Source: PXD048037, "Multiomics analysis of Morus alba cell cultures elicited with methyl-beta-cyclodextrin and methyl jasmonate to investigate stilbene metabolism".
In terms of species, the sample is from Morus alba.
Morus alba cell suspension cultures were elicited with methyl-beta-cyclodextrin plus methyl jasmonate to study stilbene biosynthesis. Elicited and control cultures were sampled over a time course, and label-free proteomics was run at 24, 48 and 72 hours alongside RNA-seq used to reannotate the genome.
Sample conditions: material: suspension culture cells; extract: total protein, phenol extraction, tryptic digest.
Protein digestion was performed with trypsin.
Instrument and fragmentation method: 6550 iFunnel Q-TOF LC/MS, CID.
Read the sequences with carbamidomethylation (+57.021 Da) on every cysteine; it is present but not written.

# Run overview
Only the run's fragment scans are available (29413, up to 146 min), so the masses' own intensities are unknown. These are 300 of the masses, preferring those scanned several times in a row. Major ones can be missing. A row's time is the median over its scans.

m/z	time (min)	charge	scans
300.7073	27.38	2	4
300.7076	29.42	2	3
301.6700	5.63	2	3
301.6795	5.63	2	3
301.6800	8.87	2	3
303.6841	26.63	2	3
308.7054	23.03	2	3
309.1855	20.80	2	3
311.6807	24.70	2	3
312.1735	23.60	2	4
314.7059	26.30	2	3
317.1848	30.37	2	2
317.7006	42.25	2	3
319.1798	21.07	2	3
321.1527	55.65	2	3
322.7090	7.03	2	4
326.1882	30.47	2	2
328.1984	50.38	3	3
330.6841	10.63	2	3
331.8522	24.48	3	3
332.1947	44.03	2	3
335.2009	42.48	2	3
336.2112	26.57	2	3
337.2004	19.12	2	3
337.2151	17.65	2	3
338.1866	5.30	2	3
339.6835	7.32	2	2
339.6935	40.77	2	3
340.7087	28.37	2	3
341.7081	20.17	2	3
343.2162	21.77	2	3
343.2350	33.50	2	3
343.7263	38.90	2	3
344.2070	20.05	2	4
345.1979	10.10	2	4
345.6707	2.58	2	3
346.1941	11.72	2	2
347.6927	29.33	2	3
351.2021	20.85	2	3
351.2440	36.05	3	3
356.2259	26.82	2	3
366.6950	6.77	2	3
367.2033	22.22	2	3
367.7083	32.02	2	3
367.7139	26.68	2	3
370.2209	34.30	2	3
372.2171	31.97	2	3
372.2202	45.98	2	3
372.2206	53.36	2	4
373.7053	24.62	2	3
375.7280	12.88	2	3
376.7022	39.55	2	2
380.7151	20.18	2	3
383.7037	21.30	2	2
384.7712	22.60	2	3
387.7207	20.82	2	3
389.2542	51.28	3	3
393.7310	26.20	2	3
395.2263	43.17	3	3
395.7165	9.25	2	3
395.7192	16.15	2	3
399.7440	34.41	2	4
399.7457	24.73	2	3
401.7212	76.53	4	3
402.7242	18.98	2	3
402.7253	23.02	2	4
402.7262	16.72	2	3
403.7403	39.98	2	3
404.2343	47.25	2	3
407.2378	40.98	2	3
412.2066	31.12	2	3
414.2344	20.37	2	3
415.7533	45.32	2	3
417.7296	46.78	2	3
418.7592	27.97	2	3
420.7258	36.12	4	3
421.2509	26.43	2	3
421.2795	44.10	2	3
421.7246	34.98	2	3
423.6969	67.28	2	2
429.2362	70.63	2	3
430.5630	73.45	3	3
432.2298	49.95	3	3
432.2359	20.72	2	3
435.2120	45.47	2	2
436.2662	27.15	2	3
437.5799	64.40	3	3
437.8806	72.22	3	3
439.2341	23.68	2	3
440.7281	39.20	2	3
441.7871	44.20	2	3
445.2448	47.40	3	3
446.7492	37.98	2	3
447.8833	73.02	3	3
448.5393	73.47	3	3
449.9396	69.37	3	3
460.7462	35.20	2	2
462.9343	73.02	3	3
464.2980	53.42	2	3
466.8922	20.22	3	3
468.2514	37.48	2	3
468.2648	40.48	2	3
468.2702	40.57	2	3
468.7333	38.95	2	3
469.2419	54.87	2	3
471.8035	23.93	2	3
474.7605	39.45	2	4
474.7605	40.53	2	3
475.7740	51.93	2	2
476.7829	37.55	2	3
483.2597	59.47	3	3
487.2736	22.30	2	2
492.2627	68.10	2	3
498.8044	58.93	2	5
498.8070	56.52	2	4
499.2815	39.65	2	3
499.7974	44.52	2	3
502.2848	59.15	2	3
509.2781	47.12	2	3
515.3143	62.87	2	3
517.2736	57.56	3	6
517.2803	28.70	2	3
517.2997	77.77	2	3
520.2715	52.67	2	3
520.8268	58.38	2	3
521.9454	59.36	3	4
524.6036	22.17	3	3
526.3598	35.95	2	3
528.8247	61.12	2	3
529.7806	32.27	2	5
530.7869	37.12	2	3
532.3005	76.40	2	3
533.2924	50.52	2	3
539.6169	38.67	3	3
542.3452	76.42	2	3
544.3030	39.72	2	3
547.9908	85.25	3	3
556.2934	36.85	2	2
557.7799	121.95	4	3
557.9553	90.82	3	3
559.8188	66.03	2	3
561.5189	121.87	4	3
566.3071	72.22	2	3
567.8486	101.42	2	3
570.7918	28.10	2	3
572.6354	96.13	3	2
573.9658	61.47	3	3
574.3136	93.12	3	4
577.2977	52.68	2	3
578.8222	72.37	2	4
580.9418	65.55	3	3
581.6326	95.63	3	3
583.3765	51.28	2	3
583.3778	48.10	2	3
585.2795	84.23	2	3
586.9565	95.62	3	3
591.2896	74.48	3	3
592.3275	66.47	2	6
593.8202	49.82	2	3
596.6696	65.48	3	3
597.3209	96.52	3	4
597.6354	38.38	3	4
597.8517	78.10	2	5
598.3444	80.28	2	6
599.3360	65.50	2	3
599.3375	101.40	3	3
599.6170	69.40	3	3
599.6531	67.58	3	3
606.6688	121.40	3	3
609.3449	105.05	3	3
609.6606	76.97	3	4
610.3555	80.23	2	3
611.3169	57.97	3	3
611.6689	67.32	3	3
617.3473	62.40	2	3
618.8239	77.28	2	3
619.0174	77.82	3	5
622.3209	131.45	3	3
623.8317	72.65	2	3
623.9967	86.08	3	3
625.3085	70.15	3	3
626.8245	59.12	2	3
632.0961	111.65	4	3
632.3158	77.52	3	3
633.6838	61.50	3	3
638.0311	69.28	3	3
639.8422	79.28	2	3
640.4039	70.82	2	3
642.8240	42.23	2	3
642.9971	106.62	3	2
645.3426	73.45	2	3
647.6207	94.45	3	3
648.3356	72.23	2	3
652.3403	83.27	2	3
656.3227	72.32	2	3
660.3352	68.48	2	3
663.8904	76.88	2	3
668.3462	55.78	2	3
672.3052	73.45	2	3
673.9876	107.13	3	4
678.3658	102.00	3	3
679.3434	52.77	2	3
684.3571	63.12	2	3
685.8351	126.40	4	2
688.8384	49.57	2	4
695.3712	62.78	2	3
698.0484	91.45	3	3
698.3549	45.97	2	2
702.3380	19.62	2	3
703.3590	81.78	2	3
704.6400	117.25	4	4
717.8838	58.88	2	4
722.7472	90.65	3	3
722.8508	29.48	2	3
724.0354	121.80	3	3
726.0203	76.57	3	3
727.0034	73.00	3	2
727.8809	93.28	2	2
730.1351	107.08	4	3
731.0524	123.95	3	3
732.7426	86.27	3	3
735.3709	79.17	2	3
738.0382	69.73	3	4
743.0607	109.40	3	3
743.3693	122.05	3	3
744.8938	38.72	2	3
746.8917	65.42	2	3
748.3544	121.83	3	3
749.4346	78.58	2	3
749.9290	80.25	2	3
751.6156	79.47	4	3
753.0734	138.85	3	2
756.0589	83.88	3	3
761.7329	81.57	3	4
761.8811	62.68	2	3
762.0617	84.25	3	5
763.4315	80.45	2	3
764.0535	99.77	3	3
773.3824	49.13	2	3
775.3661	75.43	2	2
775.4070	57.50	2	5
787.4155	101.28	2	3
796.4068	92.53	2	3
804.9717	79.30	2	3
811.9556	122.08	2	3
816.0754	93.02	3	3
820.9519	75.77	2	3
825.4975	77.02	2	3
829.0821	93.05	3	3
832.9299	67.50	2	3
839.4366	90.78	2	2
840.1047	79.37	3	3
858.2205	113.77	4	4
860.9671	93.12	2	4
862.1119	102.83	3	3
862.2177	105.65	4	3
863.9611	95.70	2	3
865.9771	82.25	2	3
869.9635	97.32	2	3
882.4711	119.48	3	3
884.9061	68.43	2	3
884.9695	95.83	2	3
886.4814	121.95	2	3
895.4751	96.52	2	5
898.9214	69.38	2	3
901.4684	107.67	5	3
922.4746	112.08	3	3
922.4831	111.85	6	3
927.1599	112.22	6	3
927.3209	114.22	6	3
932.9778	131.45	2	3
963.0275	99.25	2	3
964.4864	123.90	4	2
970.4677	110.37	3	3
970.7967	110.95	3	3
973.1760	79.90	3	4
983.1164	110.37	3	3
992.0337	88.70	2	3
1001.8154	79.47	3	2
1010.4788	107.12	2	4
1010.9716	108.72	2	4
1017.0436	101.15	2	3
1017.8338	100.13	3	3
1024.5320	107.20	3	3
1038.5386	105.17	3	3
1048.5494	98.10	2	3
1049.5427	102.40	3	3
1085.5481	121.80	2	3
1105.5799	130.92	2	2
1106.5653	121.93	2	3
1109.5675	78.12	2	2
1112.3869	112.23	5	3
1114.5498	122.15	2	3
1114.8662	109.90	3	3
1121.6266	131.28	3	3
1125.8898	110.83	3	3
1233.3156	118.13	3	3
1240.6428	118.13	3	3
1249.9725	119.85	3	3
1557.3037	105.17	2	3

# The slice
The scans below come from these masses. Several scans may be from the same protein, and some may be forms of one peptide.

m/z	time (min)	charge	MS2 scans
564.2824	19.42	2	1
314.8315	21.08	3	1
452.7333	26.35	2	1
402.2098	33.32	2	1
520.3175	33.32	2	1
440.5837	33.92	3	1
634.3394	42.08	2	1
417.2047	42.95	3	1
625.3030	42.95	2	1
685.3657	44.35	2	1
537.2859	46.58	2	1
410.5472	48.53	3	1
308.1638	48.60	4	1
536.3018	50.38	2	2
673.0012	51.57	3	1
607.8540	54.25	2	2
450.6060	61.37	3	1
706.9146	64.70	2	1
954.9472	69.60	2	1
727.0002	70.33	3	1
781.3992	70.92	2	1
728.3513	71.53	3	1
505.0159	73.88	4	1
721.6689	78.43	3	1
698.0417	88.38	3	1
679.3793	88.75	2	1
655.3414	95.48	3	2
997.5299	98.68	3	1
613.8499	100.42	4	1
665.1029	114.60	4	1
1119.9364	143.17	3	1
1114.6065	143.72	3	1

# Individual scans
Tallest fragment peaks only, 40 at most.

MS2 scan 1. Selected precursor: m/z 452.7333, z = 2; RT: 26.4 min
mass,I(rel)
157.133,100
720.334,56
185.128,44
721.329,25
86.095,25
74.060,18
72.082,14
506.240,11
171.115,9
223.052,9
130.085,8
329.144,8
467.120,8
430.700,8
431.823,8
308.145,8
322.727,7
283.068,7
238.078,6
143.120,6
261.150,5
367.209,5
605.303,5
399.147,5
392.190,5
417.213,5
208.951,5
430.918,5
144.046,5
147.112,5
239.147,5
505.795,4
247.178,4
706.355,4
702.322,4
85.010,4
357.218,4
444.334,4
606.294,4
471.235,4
Possible sequences:
#1 AIDVNMNK [99%]
Source protein: 3-phosphoshikimate 1-carboxyvinyltransferase (L484_025581, W9RXC5, Morus notabilis)
Fragment matches: imm V at 72.082 | imm L/I at 86.095 | y1-NH3 at 130.085 | y1 at 147.112 | a2 at 157.133 | b2 at 185.128 | int(DVN) at 329.144 | y3 at 392.190 | y7(2+) at 417.213 | y4 at 506.240 | y5 at 605.303 | y6-H2O at 702.322 | y6 at 720.334

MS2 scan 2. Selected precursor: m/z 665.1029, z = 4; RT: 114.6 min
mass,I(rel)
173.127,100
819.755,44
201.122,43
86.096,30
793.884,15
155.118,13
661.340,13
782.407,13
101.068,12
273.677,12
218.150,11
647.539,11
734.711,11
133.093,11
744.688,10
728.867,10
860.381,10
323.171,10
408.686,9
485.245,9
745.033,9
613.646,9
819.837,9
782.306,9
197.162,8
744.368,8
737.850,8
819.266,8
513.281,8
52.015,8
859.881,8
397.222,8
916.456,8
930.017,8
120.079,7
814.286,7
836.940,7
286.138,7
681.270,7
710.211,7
Possible sequences: no confident match

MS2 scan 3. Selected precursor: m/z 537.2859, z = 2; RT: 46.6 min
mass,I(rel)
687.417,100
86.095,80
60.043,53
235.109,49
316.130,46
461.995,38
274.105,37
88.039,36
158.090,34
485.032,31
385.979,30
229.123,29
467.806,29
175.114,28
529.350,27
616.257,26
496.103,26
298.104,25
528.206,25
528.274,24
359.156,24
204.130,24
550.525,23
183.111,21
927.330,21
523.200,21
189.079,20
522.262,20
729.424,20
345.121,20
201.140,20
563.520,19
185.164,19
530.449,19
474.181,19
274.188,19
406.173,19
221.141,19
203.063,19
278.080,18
Possible sequences:
#1 [Acetyl]-ASDASAALAVR [98%]
Source protein: Putative ankyrin repeat protein (L484_024564, W9RTB3, Morus notabilis)
Fragment matches: imm S at 60.043 | imm L/I at 86.095 | imm D at 88.039 | y1-NH3 at 158.090 | int(SDA) at 274.105 | y2 at 274.188 | b3-H2O at 298.104 | b5 at 474.181 | precursor-H2O(2+) at 528.274 | y5 at 529.350 | b7 at 616.257 | y7 at 687.417

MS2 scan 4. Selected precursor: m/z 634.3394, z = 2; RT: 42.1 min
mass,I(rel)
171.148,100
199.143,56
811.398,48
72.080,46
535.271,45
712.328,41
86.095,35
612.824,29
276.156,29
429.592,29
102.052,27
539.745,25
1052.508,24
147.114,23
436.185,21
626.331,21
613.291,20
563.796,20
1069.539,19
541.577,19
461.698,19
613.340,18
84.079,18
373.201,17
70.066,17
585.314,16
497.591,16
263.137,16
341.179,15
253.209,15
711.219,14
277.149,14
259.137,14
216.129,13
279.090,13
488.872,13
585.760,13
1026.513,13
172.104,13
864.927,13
Possible sequences:
#1 VVSK[Carbamyl]VYLCEK [90%]
Source protein: Succinate--CoA ligase [ADP-forming] subunit beta, mitochondrial (L484_005931, W9R0G6, Morus notabilis)
Fragment matches: imm V at 72.080 | imm L/I at 86.095 | y1 at 147.114 | a2 at 171.148 | b2 at 199.143 | int(VY) at 263.137 | y2 at 276.156 | y3 at 436.185 | y8(2+) at 535.271 | y5 at 712.328 | y6 at 811.398 | y8-NH3 at 1052.508 | y8 at 1069.539

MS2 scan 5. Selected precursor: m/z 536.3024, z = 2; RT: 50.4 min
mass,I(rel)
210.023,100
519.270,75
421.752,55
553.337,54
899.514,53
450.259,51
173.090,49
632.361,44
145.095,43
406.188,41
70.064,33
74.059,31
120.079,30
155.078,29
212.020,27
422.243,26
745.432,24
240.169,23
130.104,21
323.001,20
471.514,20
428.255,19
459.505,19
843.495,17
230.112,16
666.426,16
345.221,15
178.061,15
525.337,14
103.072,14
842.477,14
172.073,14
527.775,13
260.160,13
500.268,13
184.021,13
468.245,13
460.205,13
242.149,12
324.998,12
Possible sequences:
#1 TAGPLIIACR [99%]
Source protein: Succinate--CoA ligase [ADP-forming] subunit beta, mitochondrial (L484_005931, W9R0G6, Morus notabilis)
Fragment matches: imm P at 70.064 | a1 at 74.059 | a2 at 145.095 | b2 at 173.090 | b3 at 230.112 | y3 at 406.188 | y7(2+) at 421.752 | b5-H2O at 422.243 | y8(2+) at 450.259 | y4 at 519.270 | a6 at 525.337 | b6 at 553.337 | y5 at 632.361 | b7 at 666.426 | y6 at 745.432 | y7 at 842.477 | y8 at 899.514

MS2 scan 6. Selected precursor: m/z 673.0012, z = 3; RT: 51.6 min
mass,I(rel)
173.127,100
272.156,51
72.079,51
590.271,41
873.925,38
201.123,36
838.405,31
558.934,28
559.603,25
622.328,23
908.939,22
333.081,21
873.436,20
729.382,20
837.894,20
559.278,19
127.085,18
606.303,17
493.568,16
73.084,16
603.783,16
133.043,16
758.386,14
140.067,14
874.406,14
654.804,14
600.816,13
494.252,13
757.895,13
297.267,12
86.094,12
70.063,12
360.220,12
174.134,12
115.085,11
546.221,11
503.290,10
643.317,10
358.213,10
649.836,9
Possible sequences:
#1 SLAACGDVPVTIKDPGCTR [90%]
Source protein: 3-phosphoshikimate 1-carboxyvinyltransferase (L484_025581, W9RXC5, Morus notabilis)
Fragment matches: imm P at 70.063 | imm V at 72.079 | imm L/I at 86.094 | imm C(cam) at 133.043 | a2 at 173.127 | b2 at 201.123 | b3 at 272.156 | y5 at 590.271 | y11(2+) at 622.328 | y13(2+) at 729.382 | y14(2+) at 757.895 | y15(2+) at 837.894 | y16(2+) at 873.436 | y17(2+) at 908.939

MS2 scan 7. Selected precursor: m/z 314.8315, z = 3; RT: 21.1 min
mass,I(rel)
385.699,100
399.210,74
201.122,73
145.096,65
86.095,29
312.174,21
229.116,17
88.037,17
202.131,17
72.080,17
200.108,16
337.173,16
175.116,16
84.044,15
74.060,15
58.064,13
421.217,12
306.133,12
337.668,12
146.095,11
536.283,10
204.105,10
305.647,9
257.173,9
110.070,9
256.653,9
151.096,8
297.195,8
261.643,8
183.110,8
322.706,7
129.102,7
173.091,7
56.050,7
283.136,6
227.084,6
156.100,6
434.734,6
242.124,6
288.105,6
Possible sequences:
#1 TAPHDVFR [99%]
Source protein: DnaJ protein ERDJ3B (L484_001909, W9QYW2, Morus notabilis)
Fragment matches: imm V at 72.080 | a1 at 74.060 | imm H at 110.070 | a2 at 145.096 | b2 at 173.091 | y1 at 175.116 | b4(2+) at 204.105 | y5(2+) at 337.173 | y6(2+) at 385.699 | y7(2+) at 421.217 | y4 at 536.283

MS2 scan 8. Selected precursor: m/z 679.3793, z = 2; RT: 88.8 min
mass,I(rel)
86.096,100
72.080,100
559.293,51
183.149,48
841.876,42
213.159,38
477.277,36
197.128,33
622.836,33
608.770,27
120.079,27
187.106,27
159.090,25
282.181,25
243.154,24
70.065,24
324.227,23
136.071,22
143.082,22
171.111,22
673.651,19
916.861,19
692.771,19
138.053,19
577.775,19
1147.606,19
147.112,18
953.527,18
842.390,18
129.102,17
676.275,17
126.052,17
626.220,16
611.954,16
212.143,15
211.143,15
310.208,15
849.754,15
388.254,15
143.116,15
Possible sequences:
#1 IPLAQYLPTWR [90%]
Source protein: NADH:ubiquinone oxidoreductase intermediate-associated protein 30 domain-containing protein (L484_007120, W9RRQ8, Morus notabilis)
Fragment matches: imm P at 70.065 | imm L/I at 86.096 | imm W at 159.090 | a2 at 183.149 | b2 at 211.143 | b3 at 324.227 | y4 at 559.293 | y10(2+) at 622.836 | y9 at 1147.606

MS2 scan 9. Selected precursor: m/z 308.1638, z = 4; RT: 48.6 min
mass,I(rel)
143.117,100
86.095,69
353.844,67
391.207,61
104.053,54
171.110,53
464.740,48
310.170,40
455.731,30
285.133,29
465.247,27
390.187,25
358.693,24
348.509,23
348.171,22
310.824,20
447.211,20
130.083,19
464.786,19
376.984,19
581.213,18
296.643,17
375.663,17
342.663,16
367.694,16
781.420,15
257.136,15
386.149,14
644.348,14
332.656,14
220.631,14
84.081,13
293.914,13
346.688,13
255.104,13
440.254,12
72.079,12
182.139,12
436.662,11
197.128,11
Possible sequences:
#1 GLMFHGFHGVK [90%]
Source protein: 7,8-dihydroneopterin aldolase (L484_005524, W9QPY2, Morus notabilis)
Fragment matches: imm V at 72.079 | imm K-NH3 at 84.081 | imm L/I at 86.095 | imm M at 104.053 | a2 at 143.117 | b2 at 171.110 | y4(2+) at 220.631 | int(FH-CO) at 257.136 | int(FH) at 285.133 | y8(3+) at 310.170 | y9(3+) at 353.844 | y7(2+) at 391.207 | y4 at 440.254 | y8(2+) at 464.740 | y6 at 644.348 | y7 at 781.420

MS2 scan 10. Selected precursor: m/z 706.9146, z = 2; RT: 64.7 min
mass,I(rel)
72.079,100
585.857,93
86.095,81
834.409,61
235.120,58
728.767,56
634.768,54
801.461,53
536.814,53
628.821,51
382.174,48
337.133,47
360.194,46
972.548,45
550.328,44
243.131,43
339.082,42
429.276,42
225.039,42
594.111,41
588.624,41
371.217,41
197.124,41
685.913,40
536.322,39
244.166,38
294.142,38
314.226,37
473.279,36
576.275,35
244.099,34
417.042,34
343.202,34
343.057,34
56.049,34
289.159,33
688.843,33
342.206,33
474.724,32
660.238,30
Possible sequences:
#1 ELVVK[Carbamyl]SQILAGGR [90%]
Source protein: Succinate--CoA ligase [ADP-forming] subunit beta, mitochondrial (L484_005931, W9R0G6, Morus notabilis)
Fragment matches: imm V at 72.079 | imm L/I at 86.095 | b2 at 243.131 | y3 at 289.159 | b3 at 342.206 | y4 at 360.194 | y5 at 473.279 | y10(2+) at 536.322 | y11(2+) at 585.857 | y8 at 801.461 | y9 at 972.548

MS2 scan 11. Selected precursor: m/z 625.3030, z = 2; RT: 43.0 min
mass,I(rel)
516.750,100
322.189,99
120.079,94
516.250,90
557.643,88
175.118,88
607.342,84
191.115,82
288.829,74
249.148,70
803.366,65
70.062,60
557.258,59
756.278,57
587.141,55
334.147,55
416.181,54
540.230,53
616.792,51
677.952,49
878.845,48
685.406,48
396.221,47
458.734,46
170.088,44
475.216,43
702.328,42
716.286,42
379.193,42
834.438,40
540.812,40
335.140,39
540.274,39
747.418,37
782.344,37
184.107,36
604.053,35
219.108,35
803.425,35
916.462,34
Possible sequences:
#1 FADLTNHEFR [99%]
Source protein: Vignain (L484_018940, W9RJW0, Morus notabilis)
Fragment matches: imm F at 120.079 | y1 at 175.118 | a2 at 191.115 | b2 at 219.108 | y2 at 322.189 | y7(2+) at 458.734 | y8(2+) at 516.250 | y8(2+) isotope at 516.750 | precursor-NH3(2+) at 616.792 | y5 at 702.328 | b7-NH3 at 782.344 | y6 at 803.366 | y7 at 916.462

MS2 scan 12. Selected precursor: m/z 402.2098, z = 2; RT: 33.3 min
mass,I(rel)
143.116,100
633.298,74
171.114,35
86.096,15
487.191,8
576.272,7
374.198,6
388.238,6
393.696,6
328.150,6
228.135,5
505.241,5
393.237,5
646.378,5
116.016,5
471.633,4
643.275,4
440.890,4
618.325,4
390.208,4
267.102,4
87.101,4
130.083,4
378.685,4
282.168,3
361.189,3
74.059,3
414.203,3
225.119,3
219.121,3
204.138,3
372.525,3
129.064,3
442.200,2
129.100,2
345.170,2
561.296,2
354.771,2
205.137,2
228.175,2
Possible sequences:
#1 GLGADWGK [90%]
Source protein: Succinate dehydrogenase subunit 5 (L484_003374, W9QQ76, Morus notabilis)
Fragment matches: imm L/I at 86.096 | a2 at 143.116 | b2 at 171.114 | y2 at 204.138 | b3 at 228.135 | y3 at 390.208 | precursor-NH3(2+) at 393.696 | b5 at 414.203 | y4 at 505.241 | y5 at 576.272 | y6 at 633.298

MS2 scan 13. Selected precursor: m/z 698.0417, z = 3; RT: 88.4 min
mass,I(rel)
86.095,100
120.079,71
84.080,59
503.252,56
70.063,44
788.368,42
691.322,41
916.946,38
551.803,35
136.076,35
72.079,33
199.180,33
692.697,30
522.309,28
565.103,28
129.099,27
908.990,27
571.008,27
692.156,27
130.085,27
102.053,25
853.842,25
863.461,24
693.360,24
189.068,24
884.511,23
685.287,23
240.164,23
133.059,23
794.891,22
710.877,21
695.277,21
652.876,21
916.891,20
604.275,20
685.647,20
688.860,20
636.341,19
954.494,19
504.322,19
Possible sequences:
#1 KGGTSIEDLAEKFPDMIIK [90%]
Source protein: Succinate--CoA ligase [ADP-forming] subunit beta, mitochondrial (L484_005931, W9R0G6, Morus notabilis)
Fragment matches: imm P at 70.063 | imm K-NH3 at 84.080 | imm L/I at 86.095 | imm E at 102.053 | imm F at 120.079 | y1-NH3 at 130.085 | y4 at 504.322 | y9-H2O(2+) at 551.803 | y11(2+) at 652.876 | b13(2+) at 688.860 | b8 at 788.368 | b15(2+) at 794.891 | y7 at 863.461 | b17(2+) at 916.946 | b10-H2O at 954.494

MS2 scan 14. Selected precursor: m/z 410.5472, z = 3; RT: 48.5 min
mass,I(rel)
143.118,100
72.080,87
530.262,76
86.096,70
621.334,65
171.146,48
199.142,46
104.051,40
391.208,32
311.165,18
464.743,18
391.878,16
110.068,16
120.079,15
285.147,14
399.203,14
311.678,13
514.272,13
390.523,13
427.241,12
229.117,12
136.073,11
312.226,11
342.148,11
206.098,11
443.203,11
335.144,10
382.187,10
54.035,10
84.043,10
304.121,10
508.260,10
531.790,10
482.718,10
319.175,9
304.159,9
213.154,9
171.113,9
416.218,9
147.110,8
The same neutral mass as scan 9, at another charge and at about the same time. Shared peaks include scan 9's b2, y7(2+) and y8(2+).
Possible sequences:
#1 GLMFHGFHGVK [80%]
#2 none of these [20%]
Source protein: 7,8-dihydroneopterin aldolase (L484_005524, W9QPY2, Morus notabilis), if the peptide is right
Fragment matches: imm V at 72.080 | imm L/I at 86.096 | imm M at 104.051 | imm H at 110.068 | imm F at 120.079 | a2 at 143.118 | b2 at 171.113 | y7(2+) at 391.208 | y8(2+) at 464.743 | y9(2+) at 530.262

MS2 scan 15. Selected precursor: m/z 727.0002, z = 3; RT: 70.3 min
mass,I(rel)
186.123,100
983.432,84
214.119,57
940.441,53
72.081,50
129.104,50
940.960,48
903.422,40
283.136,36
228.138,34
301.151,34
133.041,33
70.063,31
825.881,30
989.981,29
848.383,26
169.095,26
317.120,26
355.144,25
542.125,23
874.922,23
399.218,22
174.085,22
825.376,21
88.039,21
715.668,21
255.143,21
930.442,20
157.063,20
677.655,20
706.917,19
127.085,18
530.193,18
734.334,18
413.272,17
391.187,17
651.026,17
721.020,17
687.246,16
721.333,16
Possible sequences:
#1 NVCGVDSMVSTVAALHM[Oxidation]EDK [85%]
#2 none of these [15%]
Source protein: Cysteine proteinase 15A (L484_019413, W9S1N3, Morus notabilis)
Fragment matches: imm V at 72.081 | imm D at 88.039 | y1-H2O at 129.104 | a2 at 186.123 | b2 at 214.119 | y3 at 391.187 | precursor-NH3(3+) at 721.333 | y15(2+) at 825.376 | y15(2+) isotope at 825.881 | y16(2+) at 874.922 | y17(2+) at 903.422 | y8 at 930.442 | y18(2+) at 983.432

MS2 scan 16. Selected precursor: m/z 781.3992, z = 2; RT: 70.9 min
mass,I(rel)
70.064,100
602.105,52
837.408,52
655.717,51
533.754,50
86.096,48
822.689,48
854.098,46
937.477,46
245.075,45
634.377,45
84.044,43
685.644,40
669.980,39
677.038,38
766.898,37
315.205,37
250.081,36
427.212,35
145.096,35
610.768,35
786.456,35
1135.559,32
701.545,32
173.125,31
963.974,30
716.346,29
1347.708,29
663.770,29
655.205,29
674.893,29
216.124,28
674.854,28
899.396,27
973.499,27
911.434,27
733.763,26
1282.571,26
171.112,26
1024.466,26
Possible sequences:
#1 LPTDNALLEDSAFR [60%]
#2 none of these [40%]
Source protein: L-ascorbate peroxidase (L484_026654, W9T0Q6, Morus notabilis), if the peptide is right
Fragment matches: imm P at 70.064 | imm E-H2O at 84.044 | imm L/I at 86.096 | b4 at 427.212 | y13-NH3(2+) at 716.346 | y7 at 837.408 | y10 at 1135.559

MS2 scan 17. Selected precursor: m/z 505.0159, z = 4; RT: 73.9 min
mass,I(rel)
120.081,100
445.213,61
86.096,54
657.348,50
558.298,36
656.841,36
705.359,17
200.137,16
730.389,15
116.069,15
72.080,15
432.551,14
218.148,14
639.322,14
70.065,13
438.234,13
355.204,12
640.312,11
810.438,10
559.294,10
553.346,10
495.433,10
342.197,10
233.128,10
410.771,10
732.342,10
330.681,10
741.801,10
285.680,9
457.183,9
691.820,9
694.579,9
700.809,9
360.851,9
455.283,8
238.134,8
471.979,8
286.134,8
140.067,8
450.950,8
Possible sequences: not identified

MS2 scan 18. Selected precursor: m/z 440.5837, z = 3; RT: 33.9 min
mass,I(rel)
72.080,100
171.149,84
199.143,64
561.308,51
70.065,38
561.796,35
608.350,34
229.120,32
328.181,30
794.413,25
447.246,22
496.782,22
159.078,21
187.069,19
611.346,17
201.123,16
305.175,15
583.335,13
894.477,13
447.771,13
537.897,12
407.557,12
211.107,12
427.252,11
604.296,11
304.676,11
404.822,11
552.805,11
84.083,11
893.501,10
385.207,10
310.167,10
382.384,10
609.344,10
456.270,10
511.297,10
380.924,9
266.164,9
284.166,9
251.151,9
Possible sequences:
#1 VVEVVGEPAGVHK [99%]
Source protein: Poly(RC)-binding protein 1 (L484_024555, W9RHP7, Morus notabilis)
Fragment matches: imm P at 70.065 | imm V at 72.080 | a2 at 171.149 | int(GE) at 187.069 | b2 at 199.143 | int(VE-CO) at 201.123 | int(VE-H2O) at 211.107 | int(VE) at 229.120 | y2 at 284.166 | y6(2+) at 304.676 | b3 at 328.181 | int(EVVG) at 385.207 | y12(3+) at 407.557 | b4 at 427.252 | y9(2+) at 447.246 | y10(2+) at 496.782 | y5 at 511.297 | y11(2+) at 561.308 | b6 at 583.335 | y6 at 608.350 | y8 at 794.413 | y9 at 893.501

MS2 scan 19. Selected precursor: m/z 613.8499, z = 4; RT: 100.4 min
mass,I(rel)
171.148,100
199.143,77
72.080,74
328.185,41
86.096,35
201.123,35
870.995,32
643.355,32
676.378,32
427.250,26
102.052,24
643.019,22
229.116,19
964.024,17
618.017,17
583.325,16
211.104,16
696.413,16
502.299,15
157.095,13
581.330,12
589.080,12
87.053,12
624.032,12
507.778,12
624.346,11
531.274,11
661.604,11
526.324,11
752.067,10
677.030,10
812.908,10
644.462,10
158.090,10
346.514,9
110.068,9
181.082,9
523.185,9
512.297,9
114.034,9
Possible sequences:
#1 VVEVVGEPAGVHK[Carbamyl]AVELIASHLR [30%]
#2 none of these [70%]
Source protein: Poly(RC)-binding protein 1 (L484_024555, W9RHP7, Morus notabilis), if the peptide is right
Fragment matches: imm V at 72.080 | imm L/I at 86.096 | int(VG) at 157.095 | y1-NH3 at 158.090 | a2 at 171.148 | b2 at 199.143 | int(VE-CO) at 201.123 | int(VE) at 229.116 | b3 at 328.185 | b4 at 427.250 | y4 at 512.297 | b5 at 526.324 | y5 at 583.325 | y22(4+) at 589.080 | y18(3+) at 643.019 | y18(3+) isotope at 643.355 | y6 at 696.413 | y16(2+) at 870.995 | y18(2+) at 964.024

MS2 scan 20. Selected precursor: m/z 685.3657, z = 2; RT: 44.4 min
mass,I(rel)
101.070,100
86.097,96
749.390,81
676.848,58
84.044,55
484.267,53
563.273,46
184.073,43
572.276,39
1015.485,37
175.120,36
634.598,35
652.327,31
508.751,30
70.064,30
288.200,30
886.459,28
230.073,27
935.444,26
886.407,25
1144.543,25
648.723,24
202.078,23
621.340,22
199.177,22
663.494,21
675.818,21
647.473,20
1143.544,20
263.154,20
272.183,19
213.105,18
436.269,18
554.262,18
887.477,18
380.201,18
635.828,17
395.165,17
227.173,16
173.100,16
Possible sequences:
#1 LIQEHQADFLR [99%]
Source protein: Ubiquitin receptor RAD23 (L484_008644, W9SB85, Morus notabilis)
Fragment matches: imm E-H2O at 84.044 | imm L/I at 86.097 | imm Q at 101.070 | y1 at 175.120 | a2 at 199.177 | b2 at 227.173 | y2 at 288.200 | int(QEH) at 395.165 | b4 at 484.267 | y9-H2O(2+) at 563.273 | y9(2+) at 572.276 | b5 at 621.340 | precursor-NH3(2+) at 676.848 | b6 at 749.390 | y7 at 886.459 | b8 at 935.444 | y8 at 1015.485 | y9 at 1143.544 | y9 isotope at 1144.543

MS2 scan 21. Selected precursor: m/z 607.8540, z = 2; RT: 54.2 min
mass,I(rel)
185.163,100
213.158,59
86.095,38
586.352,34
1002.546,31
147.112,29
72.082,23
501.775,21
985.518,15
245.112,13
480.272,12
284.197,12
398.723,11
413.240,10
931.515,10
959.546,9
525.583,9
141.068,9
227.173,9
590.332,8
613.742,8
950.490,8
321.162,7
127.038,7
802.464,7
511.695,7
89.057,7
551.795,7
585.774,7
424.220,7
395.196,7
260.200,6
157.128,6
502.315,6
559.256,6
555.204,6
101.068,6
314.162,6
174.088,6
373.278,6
Possible sequences:
#1 LVAEK[Carbamyl]EELLK [85%]
#2 none of these [15%]
Source protein: Mitochondrial pyruvate carrier (L484_012453, W9R8X9, Morus notabilis)
Fragment matches: imm V at 72.082 | imm L/I at 86.095 | y1 at 147.112 | a2 at 185.163 | b2 at 213.158 | int(LL) at 227.173 | y2 at 260.200 | b3 at 284.197 | y3 at 373.278 | b4 at 413.240 | y8(2+) at 501.775 | y4 at 502.315 | y6 at 802.464 | y7 at 931.515 | y8-NH3 at 985.518 | y8 at 1002.546

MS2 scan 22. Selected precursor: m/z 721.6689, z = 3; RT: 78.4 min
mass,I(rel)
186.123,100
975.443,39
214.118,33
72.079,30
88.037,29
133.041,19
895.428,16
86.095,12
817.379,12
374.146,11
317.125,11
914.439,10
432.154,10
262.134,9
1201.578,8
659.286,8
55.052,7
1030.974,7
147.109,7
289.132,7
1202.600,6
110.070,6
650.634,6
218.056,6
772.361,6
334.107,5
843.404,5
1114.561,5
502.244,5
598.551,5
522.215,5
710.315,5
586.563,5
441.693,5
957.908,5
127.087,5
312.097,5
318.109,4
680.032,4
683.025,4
Compared with scan 15, the neutral mass is about 15.99 Da lighter. Recurring here: scan 15's b2. Moved by the same mass, divided by the ion's charge: scan 15's y8 to 914.439, y15(2+) to 817.379, y17(2+) to 895.428, y18(2+) to 975.443.
Possible sequences:
#1 NVCGVDSMVSTVAALHMEDK [99%]
Source protein: Cysteine proteinase 15A (L484_019413, W9S1N3, Morus notabilis)
Fragment matches: imm V at 72.079 | imm L/I at 86.095 | imm H at 110.070 | a2 at 186.123 | b2 at 214.118 | int(VCG) at 317.125 | int(DSM) at 334.107 | b3 at 374.146 | int(CGVD) at 432.154 | y4 at 522.215 | y18(3+) at 650.634 | y5 at 659.286 | y6 at 772.361 | y15(2+) at 817.379 | y7 at 843.404 | y17(2+) at 895.428 | y8 at 914.439 | y18(2+) at 975.443 | y10 at 1114.561 | y11 at 1201.578

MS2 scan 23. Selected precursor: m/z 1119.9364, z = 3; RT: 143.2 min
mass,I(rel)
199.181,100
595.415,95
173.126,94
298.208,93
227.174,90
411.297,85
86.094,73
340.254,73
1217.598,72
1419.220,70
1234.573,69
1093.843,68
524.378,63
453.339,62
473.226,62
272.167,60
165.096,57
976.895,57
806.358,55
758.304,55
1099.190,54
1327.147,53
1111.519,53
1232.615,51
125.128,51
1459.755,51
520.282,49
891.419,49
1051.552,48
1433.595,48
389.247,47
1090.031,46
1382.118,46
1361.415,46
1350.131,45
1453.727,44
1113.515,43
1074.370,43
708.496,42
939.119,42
Possible sequences:
#1 ILLLAALSEGTTVLDNLLDSEDIHYM[Oxidation]LGALK [60%]
#2 none of these [40%]
Source protein: 3-phosphoshikimate 1-carboxyvinyltransferase (L484_025581, W9RXC5, Morus notabilis), if the peptide is right
Fragment matches: imm L/I at 86.094 | a2 at 199.181 | b2 at 227.174 | int(LLA) at 298.208 | b3 at 340.254 | b4 at 453.339 | b5 at 524.378 | b6 at 595.415 | b7 at 708.496 | y22(2+) at 1217.598

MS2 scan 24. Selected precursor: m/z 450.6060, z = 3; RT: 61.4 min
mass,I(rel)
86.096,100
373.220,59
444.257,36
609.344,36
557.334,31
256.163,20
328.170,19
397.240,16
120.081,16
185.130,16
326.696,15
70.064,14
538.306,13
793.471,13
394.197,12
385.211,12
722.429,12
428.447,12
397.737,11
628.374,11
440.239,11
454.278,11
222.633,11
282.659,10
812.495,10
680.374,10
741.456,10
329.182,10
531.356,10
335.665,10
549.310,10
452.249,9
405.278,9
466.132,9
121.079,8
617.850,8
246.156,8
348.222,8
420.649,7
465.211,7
Possible sequences:
#1 LINGPNLAIPTAR [90%]
Source protein: Uncharacterized protein (L484_020642, W9SJK4, Morus notabilis)
Fragment matches: imm P at 70.064 | imm L/I at 86.096 | int(LA) at 185.130 | y4(2+) at 222.633 | y2 at 246.156 | y4 at 444.257 | y5 at 557.334 | b6 at 609.344 | y6 at 628.374 | b7 at 722.429 | y7 at 741.456 | b8 at 793.471

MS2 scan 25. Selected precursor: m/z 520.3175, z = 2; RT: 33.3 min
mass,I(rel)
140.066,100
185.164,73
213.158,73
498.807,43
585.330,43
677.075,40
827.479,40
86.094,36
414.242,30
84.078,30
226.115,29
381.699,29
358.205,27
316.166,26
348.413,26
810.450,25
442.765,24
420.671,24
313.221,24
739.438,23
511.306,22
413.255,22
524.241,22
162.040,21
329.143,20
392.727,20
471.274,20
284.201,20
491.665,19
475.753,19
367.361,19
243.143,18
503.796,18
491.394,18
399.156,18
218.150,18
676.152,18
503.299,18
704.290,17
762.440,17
Possible sequences:
#1 VIAK[Carbamyl]GGLPGGK [35%]
#2 none of these [65%]
Source protein: 3-phosphoshikimate 1-carboxyvinyltransferase (L484_025581, W9RXC5, Morus notabilis), if the peptide is right
Fragment matches: imm L/I at 86.094 | a2 at 185.164 | b2 at 213.158 | y3-H2O at 243.143 | b3 at 284.201 | y4 at 358.205 | y9(2+) at 414.242 | precursor-H2O(2+) at 511.306 | y7 at 585.330 | b8-NH3 at 762.440 | y9-NH3 at 810.450 | y9 at 827.479

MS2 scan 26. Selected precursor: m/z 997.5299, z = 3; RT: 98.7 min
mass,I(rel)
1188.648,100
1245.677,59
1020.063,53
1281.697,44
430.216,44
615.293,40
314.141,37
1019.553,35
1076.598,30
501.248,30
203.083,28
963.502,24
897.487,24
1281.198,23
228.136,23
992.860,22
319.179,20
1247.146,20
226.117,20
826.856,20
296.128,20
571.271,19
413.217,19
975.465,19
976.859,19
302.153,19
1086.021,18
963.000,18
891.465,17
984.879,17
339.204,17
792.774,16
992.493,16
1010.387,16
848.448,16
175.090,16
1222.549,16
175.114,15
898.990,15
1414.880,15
Possible sequences:
#1 AMVQANPQILQPMLQE[Methyl]LGKQNPQLMR [25%]
#2 AMVQANPQILQPMLQELGK[Methyl]QNPQLMR [15%]
#3 none of these [60%]
Source protein: Ubiquitin receptor RAD23 (L484_008644, W9SB85, Morus notabilis), if the peptide is right
Fragment matches for the first candidate: a2 at 175.090 | b2 at 203.083 | int(PQ) at 226.117 | int(VQ) at 228.136 | b3 at 302.153 | int(PQI) at 339.204 | int(VQAN) at 413.217 | b4 at 430.216 | b5 at 501.248 | b6 at 615.293 | y15(2+) at 898.990 | y16(2+) at 963.000 | y16(2+) isotope at 963.502 | y17(2+) at 1019.553 | y17(2+) isotope at 1020.063 | y20(2+) at 1188.648 | y21(2+) at 1245.677 | y22(2+) at 1281.198 | y22(2+) isotope at 1281.697

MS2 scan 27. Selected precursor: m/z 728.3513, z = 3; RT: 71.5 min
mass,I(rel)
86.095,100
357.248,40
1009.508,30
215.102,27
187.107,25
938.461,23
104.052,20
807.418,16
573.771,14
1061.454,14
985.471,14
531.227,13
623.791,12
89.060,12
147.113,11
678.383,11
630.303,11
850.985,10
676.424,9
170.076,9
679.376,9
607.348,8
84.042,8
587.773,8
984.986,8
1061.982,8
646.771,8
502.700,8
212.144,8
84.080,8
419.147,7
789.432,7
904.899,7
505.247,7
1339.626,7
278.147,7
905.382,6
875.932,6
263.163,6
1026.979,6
Possible sequences:
#1 DVSN[Deamidated]KEGLCGIAMEASYPIK [90%]
Source protein: Vignain (L484_018940, W9RJW0, Morus notabilis)
Fragment matches: imm K-NH3 at 84.080 | imm L/I at 86.095 | imm M at 104.052 | y1 at 147.113 | a2 at 187.107 | b2 at 215.102 | y3 at 357.248 | y9(2+) at 505.247 | b10(2+) at 531.227 | b11(2+) at 587.773 | y5 at 607.348 | y6 at 678.383 | y7 at 807.418 | b17-H2O(2+) at 904.899 | b17-NH3(2+) at 905.382 | y8 at 938.461 | y18(2+) at 984.986 | y9 at 1009.508 | b10 at 1061.454 | y12 at 1339.626

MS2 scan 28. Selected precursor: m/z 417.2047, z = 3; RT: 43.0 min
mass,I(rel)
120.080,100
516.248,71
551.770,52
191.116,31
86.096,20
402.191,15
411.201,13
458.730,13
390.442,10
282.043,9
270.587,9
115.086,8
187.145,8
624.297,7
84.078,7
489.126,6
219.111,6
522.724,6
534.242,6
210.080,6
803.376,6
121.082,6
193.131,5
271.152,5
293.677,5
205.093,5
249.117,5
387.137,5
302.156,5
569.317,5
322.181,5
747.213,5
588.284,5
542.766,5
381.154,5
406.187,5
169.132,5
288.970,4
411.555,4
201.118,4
Same neutral mass as scan 11, in a different charge state and at about the same time. Recurring here: scan 11's b2, y2, y6, y7(2+) and y8(2+).
Possible sequences:
#1 FADLTNHEFR [99%]
Source protein: Vignain (L484_018940, W9RJW0, Morus notabilis)
Fragment matches: imm L/I at 86.096 | imm F at 120.080 | imm F isotope at 121.082 | a2 at 191.116 | b2 at 219.111 | y2 at 322.181 | y6(2+) at 402.191 | precursor-H2O(3+) at 411.201 | y7(2+) at 458.730 | y8(2+) at 516.248 | y9-H2O(2+) at 542.766 | y9(2+) at 551.770 | y4 at 588.284 | y6 at 803.376

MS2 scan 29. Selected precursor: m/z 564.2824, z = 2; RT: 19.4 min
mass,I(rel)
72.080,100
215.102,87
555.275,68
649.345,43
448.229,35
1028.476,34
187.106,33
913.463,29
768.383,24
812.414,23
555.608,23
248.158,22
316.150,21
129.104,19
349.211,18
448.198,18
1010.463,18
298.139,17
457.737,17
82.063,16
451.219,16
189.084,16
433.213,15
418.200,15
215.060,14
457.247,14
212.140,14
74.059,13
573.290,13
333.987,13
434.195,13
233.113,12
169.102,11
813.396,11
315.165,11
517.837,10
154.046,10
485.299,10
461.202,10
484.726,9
Possible sequences:
#1 VDTYSNVTTK [99%]
Source protein: Mitochondrial outer membrane protein porin 4 (L484_001184, W9T279, Morus notabilis)
Fragment matches: imm V at 72.080 | imm T at 74.059 | a2 at 187.106 | b2 at 215.102 | y2 at 248.158 | b3-H2O at 298.139 | int(NVT) at 315.165 | b3 at 316.150 | y3 at 349.211 | y8-H2O(2+) at 448.229 | b4-H2O at 461.202 | precursor-H2O(2+) at 555.275 | y6 at 649.345 | y7 at 812.414 | y8 at 913.463 | y9-H2O at 1010.463 | y9 at 1028.476

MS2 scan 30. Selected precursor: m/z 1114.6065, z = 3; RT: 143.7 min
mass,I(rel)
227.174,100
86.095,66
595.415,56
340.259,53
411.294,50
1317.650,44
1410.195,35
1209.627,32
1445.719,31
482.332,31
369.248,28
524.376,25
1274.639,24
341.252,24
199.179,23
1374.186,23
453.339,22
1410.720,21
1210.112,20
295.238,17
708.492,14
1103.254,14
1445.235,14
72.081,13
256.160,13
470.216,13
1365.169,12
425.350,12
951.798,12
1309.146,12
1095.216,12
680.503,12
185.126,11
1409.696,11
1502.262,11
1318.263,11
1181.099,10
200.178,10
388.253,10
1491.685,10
Possible sequences:
#1 ILLLAALSEGTTVLDNLLDSEDIHYMLGALK [90%]
Source protein: 3-phosphoshikimate 1-carboxyvinyltransferase (L484_025581, W9RXC5, Morus notabilis)
Fragment matches: imm V at 72.081 | imm L/I at 86.095 | int(LA) at 185.126 | a2 at 199.179 | b2 at 227.174 | b3 at 340.259 | int(LLAA) at 369.248 | y4 at 388.253 | int(LLLA) at 411.294 | a4 at 425.350 | b4 at 453.339 | b5 at 524.376 | b6 at 595.415 | a7 at 680.503 | b7 at 708.492 | y21(2+) at 1181.099 | y22(2+) at 1209.627 | y24-NH3(2+) at 1309.146 | y24(2+) at 1317.650 | y25-H2O(2+) at 1365.169 | y25(2+) at 1374.186 | y26(2+) at 1409.696 | y26(2+) isotope at 1410.195 | y27(2+) at 1445.235 | y13 at 1491.685

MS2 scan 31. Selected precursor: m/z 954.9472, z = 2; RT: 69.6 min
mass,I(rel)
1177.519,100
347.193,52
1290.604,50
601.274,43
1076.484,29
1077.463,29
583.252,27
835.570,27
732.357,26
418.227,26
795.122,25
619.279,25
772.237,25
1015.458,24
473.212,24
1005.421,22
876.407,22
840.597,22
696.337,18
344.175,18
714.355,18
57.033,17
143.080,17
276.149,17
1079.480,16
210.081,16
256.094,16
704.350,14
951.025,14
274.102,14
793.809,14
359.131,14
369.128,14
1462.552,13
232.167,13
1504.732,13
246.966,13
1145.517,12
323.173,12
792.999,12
Possible sequences:
#1 ESGMTLITAEDLDDAAEK [99%]
Source protein: Succinate--CoA ligase [ADP-forming] subunit beta, mitochondrial (L484_005931, W9R0G6, Morus notabilis)
Fragment matches: int(AA) at 143.080 | b3-H2O at 256.094 | b3 at 274.102 | y3 at 347.193 | y4 at 418.227 | b6-H2O at 601.274 | b6 at 619.279 | b7-H2O at 714.355 | b7 at 732.357 | y8 at 876.407 | y9 at 1005.421 | b10-H2O at 1015.458 | y10 at 1076.484 | y11 at 1177.519 | y12 at 1290.604 | y14 at 1504.732

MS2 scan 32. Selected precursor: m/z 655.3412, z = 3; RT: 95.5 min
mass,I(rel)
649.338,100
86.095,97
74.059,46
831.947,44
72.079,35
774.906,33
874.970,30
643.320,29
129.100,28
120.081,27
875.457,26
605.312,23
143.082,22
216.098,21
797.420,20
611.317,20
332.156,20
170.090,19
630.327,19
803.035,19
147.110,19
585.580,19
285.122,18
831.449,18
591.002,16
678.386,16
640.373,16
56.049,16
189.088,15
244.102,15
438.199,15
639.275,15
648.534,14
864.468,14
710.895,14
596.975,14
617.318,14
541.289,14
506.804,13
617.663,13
Possible sequences:
#1 GGTSIEDLAEKFPDMIIK [60%]
#2 none of these [40%]
Source protein: Succinate--CoA ligase [ADP-forming] subunit beta, mitochondrial (L484_005931, W9R0G6, Morus notabilis), if the peptide is right
Fragment matches: y1(2+) at 74.059 | imm L/I at 86.095 | imm F at 120.081 | y1 at 147.110 | int(TS) at 189.088 | b3 at 216.098 | b4-H2O at 285.122 | precursor-H2O(3+) at 649.338 | y13(2+) at 774.906 | y14(2+) at 831.449 | y15(2+) at 874.970

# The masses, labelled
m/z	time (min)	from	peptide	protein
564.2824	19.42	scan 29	VDTYSNVTTK	Mitochondrial outer membrane protein porin 4 (W9T279)
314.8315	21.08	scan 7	TAPHDVFR	DnaJ protein ERDJ3B (W9QYW2)
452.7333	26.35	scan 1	AIDVNMNK	3-phosphoshikimate 1-carboxyvinyltransferase (W9RXC5)
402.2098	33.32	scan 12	GLGADWGK	Succinate dehydrogenase subunit 5 (W9QQ76)
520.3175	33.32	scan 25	VIAK[Carbamyl]GGLPGGK (only a guess)	3-phosphoshikimate 1-carboxyvinyltransferase (W9RXC5), if the peptide is right
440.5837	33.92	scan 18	VVEVVGEPAGVHK	Poly(RC)-binding protein 1 (W9RHP7)
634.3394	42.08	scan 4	VVSK[Carbamyl]VYLCEK	Succinate--CoA ligase [ADP-forming] subunit beta, mitochondrial (W9R0G6)
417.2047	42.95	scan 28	FADLTNHEFR	Vignain (W9RJW0)
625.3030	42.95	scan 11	FADLTNHEFR	Vignain (W9RJW0)
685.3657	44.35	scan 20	LIQEHQADFLR	Ubiquitin receptor RAD23 (W9SB85)
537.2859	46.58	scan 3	[Acetyl]-ASDASAALAVR	Putative ankyrin repeat protein (W9RTB3)
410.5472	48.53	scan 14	GLMFHGFHGVK (uncertain)	7,8-dihydroneopterin aldolase (W9QPY2), if the peptide is right
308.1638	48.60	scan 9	GLMFHGFHGVK	7,8-dihydroneopterin aldolase (W9QPY2)
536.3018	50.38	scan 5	TAGPLIIACR	Succinate--CoA ligase [ADP-forming] subunit beta, mitochondrial (W9R0G6)
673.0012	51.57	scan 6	SLAACGDVPVTIKDPGCTR	3-phosphoshikimate 1-carboxyvinyltransferase (W9RXC5)
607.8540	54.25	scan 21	LVAEK[Carbamyl]EELLK	Mitochondrial pyruvate carrier (W9R8X9)
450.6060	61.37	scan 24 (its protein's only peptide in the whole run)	LINGPNLAIPTAR	Uncharacterized protein (W9SJK4) (rests on one peptide)
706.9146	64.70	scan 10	ELVVK[Carbamyl]SQILAGGR	Succinate--CoA ligase [ADP-forming] subunit beta, mitochondrial (W9R0G6)
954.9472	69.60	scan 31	ESGMTLITAEDLDDAAEK	Succinate--CoA ligase [ADP-forming] subunit beta, mitochondrial (W9R0G6)
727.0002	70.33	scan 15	NVCGVDSMVSTVAALHM[Oxidation]EDK	Cysteine proteinase 15A (W9S1N3)
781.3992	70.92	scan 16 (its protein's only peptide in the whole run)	LPTDNALLEDSAFR (uncertain)	L-ascorbate peroxidase (W9T0Q6), if the peptide is right (rests on one peptide)
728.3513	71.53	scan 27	DVSN[Deamidated]KEGLCGIAMEASYPIK	Vignain (W9RJW0)
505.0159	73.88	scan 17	unassigned	-
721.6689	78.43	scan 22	NVCGVDSMVSTVAALHMEDK	Cysteine proteinase 15A (W9S1N3)
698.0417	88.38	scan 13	KGGTSIEDLAEKFPDMIIK	Succinate--CoA ligase [ADP-forming] subunit beta, mitochondrial (W9R0G6)
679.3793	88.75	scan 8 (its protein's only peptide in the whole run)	IPLAQYLPTWR	NADH:ubiquinone oxidoreductase intermediate-associated protein 30 domain-containing protein (W9RRQ8) (rests on one peptide)
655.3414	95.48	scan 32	GGTSIEDLAEKFPDMIIK (uncertain)	Succinate--CoA ligase [ADP-forming] subunit beta, mitochondrial (W9R0G6), if the peptide is right
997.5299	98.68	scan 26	AMVQANPQILQPMLQE[Methyl]LGKQNPQLMR (only a guess)	Ubiquitin receptor RAD23 (W9SB85), if the peptide is right
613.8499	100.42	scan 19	VVEVVGEPAGVHK[Carbamyl]AVELIASHLR (only a guess)	Poly(RC)-binding protein 1 (W9RHP7), if the peptide is right
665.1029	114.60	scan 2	unassigned	-
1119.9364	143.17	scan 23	ILLLAALSEGTTVLDNLLDSEDIHYM[Oxidation]LGALK (uncertain)	3-phosphoshikimate 1-carboxyvinyltransferase (W9RXC5), if the peptide is right
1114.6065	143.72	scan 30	ILLLAALSEGTTVLDNLLDSEDIHYMLGALK	3-phosphoshikimate 1-carboxyvinyltransferase (W9RXC5)

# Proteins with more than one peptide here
- Scans 1, 6 and 30: 3 peptides of 3-phosphoshikimate 1-carboxyvinyltransferase (L484_025581, W9RXC5, Morus notabilis). These scans cover residues 110-140, 402-409 and 491-509 of its 525 residues. Scans 23 and 25 may belong here too.
- Scans 4, 5, 10, 13 and 31: 5 peptides of Succinate--CoA ligase [ADP-forming] subunit beta, mitochondrial (L484_005931, W9R0G6, Morus notabilis). These scans cover residues 71-83, 127-136, 153-181 and 398-415 of its 422 residues. Scan 32 may belong here too.
- Scans 11, 27 and 28: 2 peptides of Vignain (L484_018940, W9RJW0, Morus notabilis). These scans cover residues 87-96 and 326-345 of its 362 residues.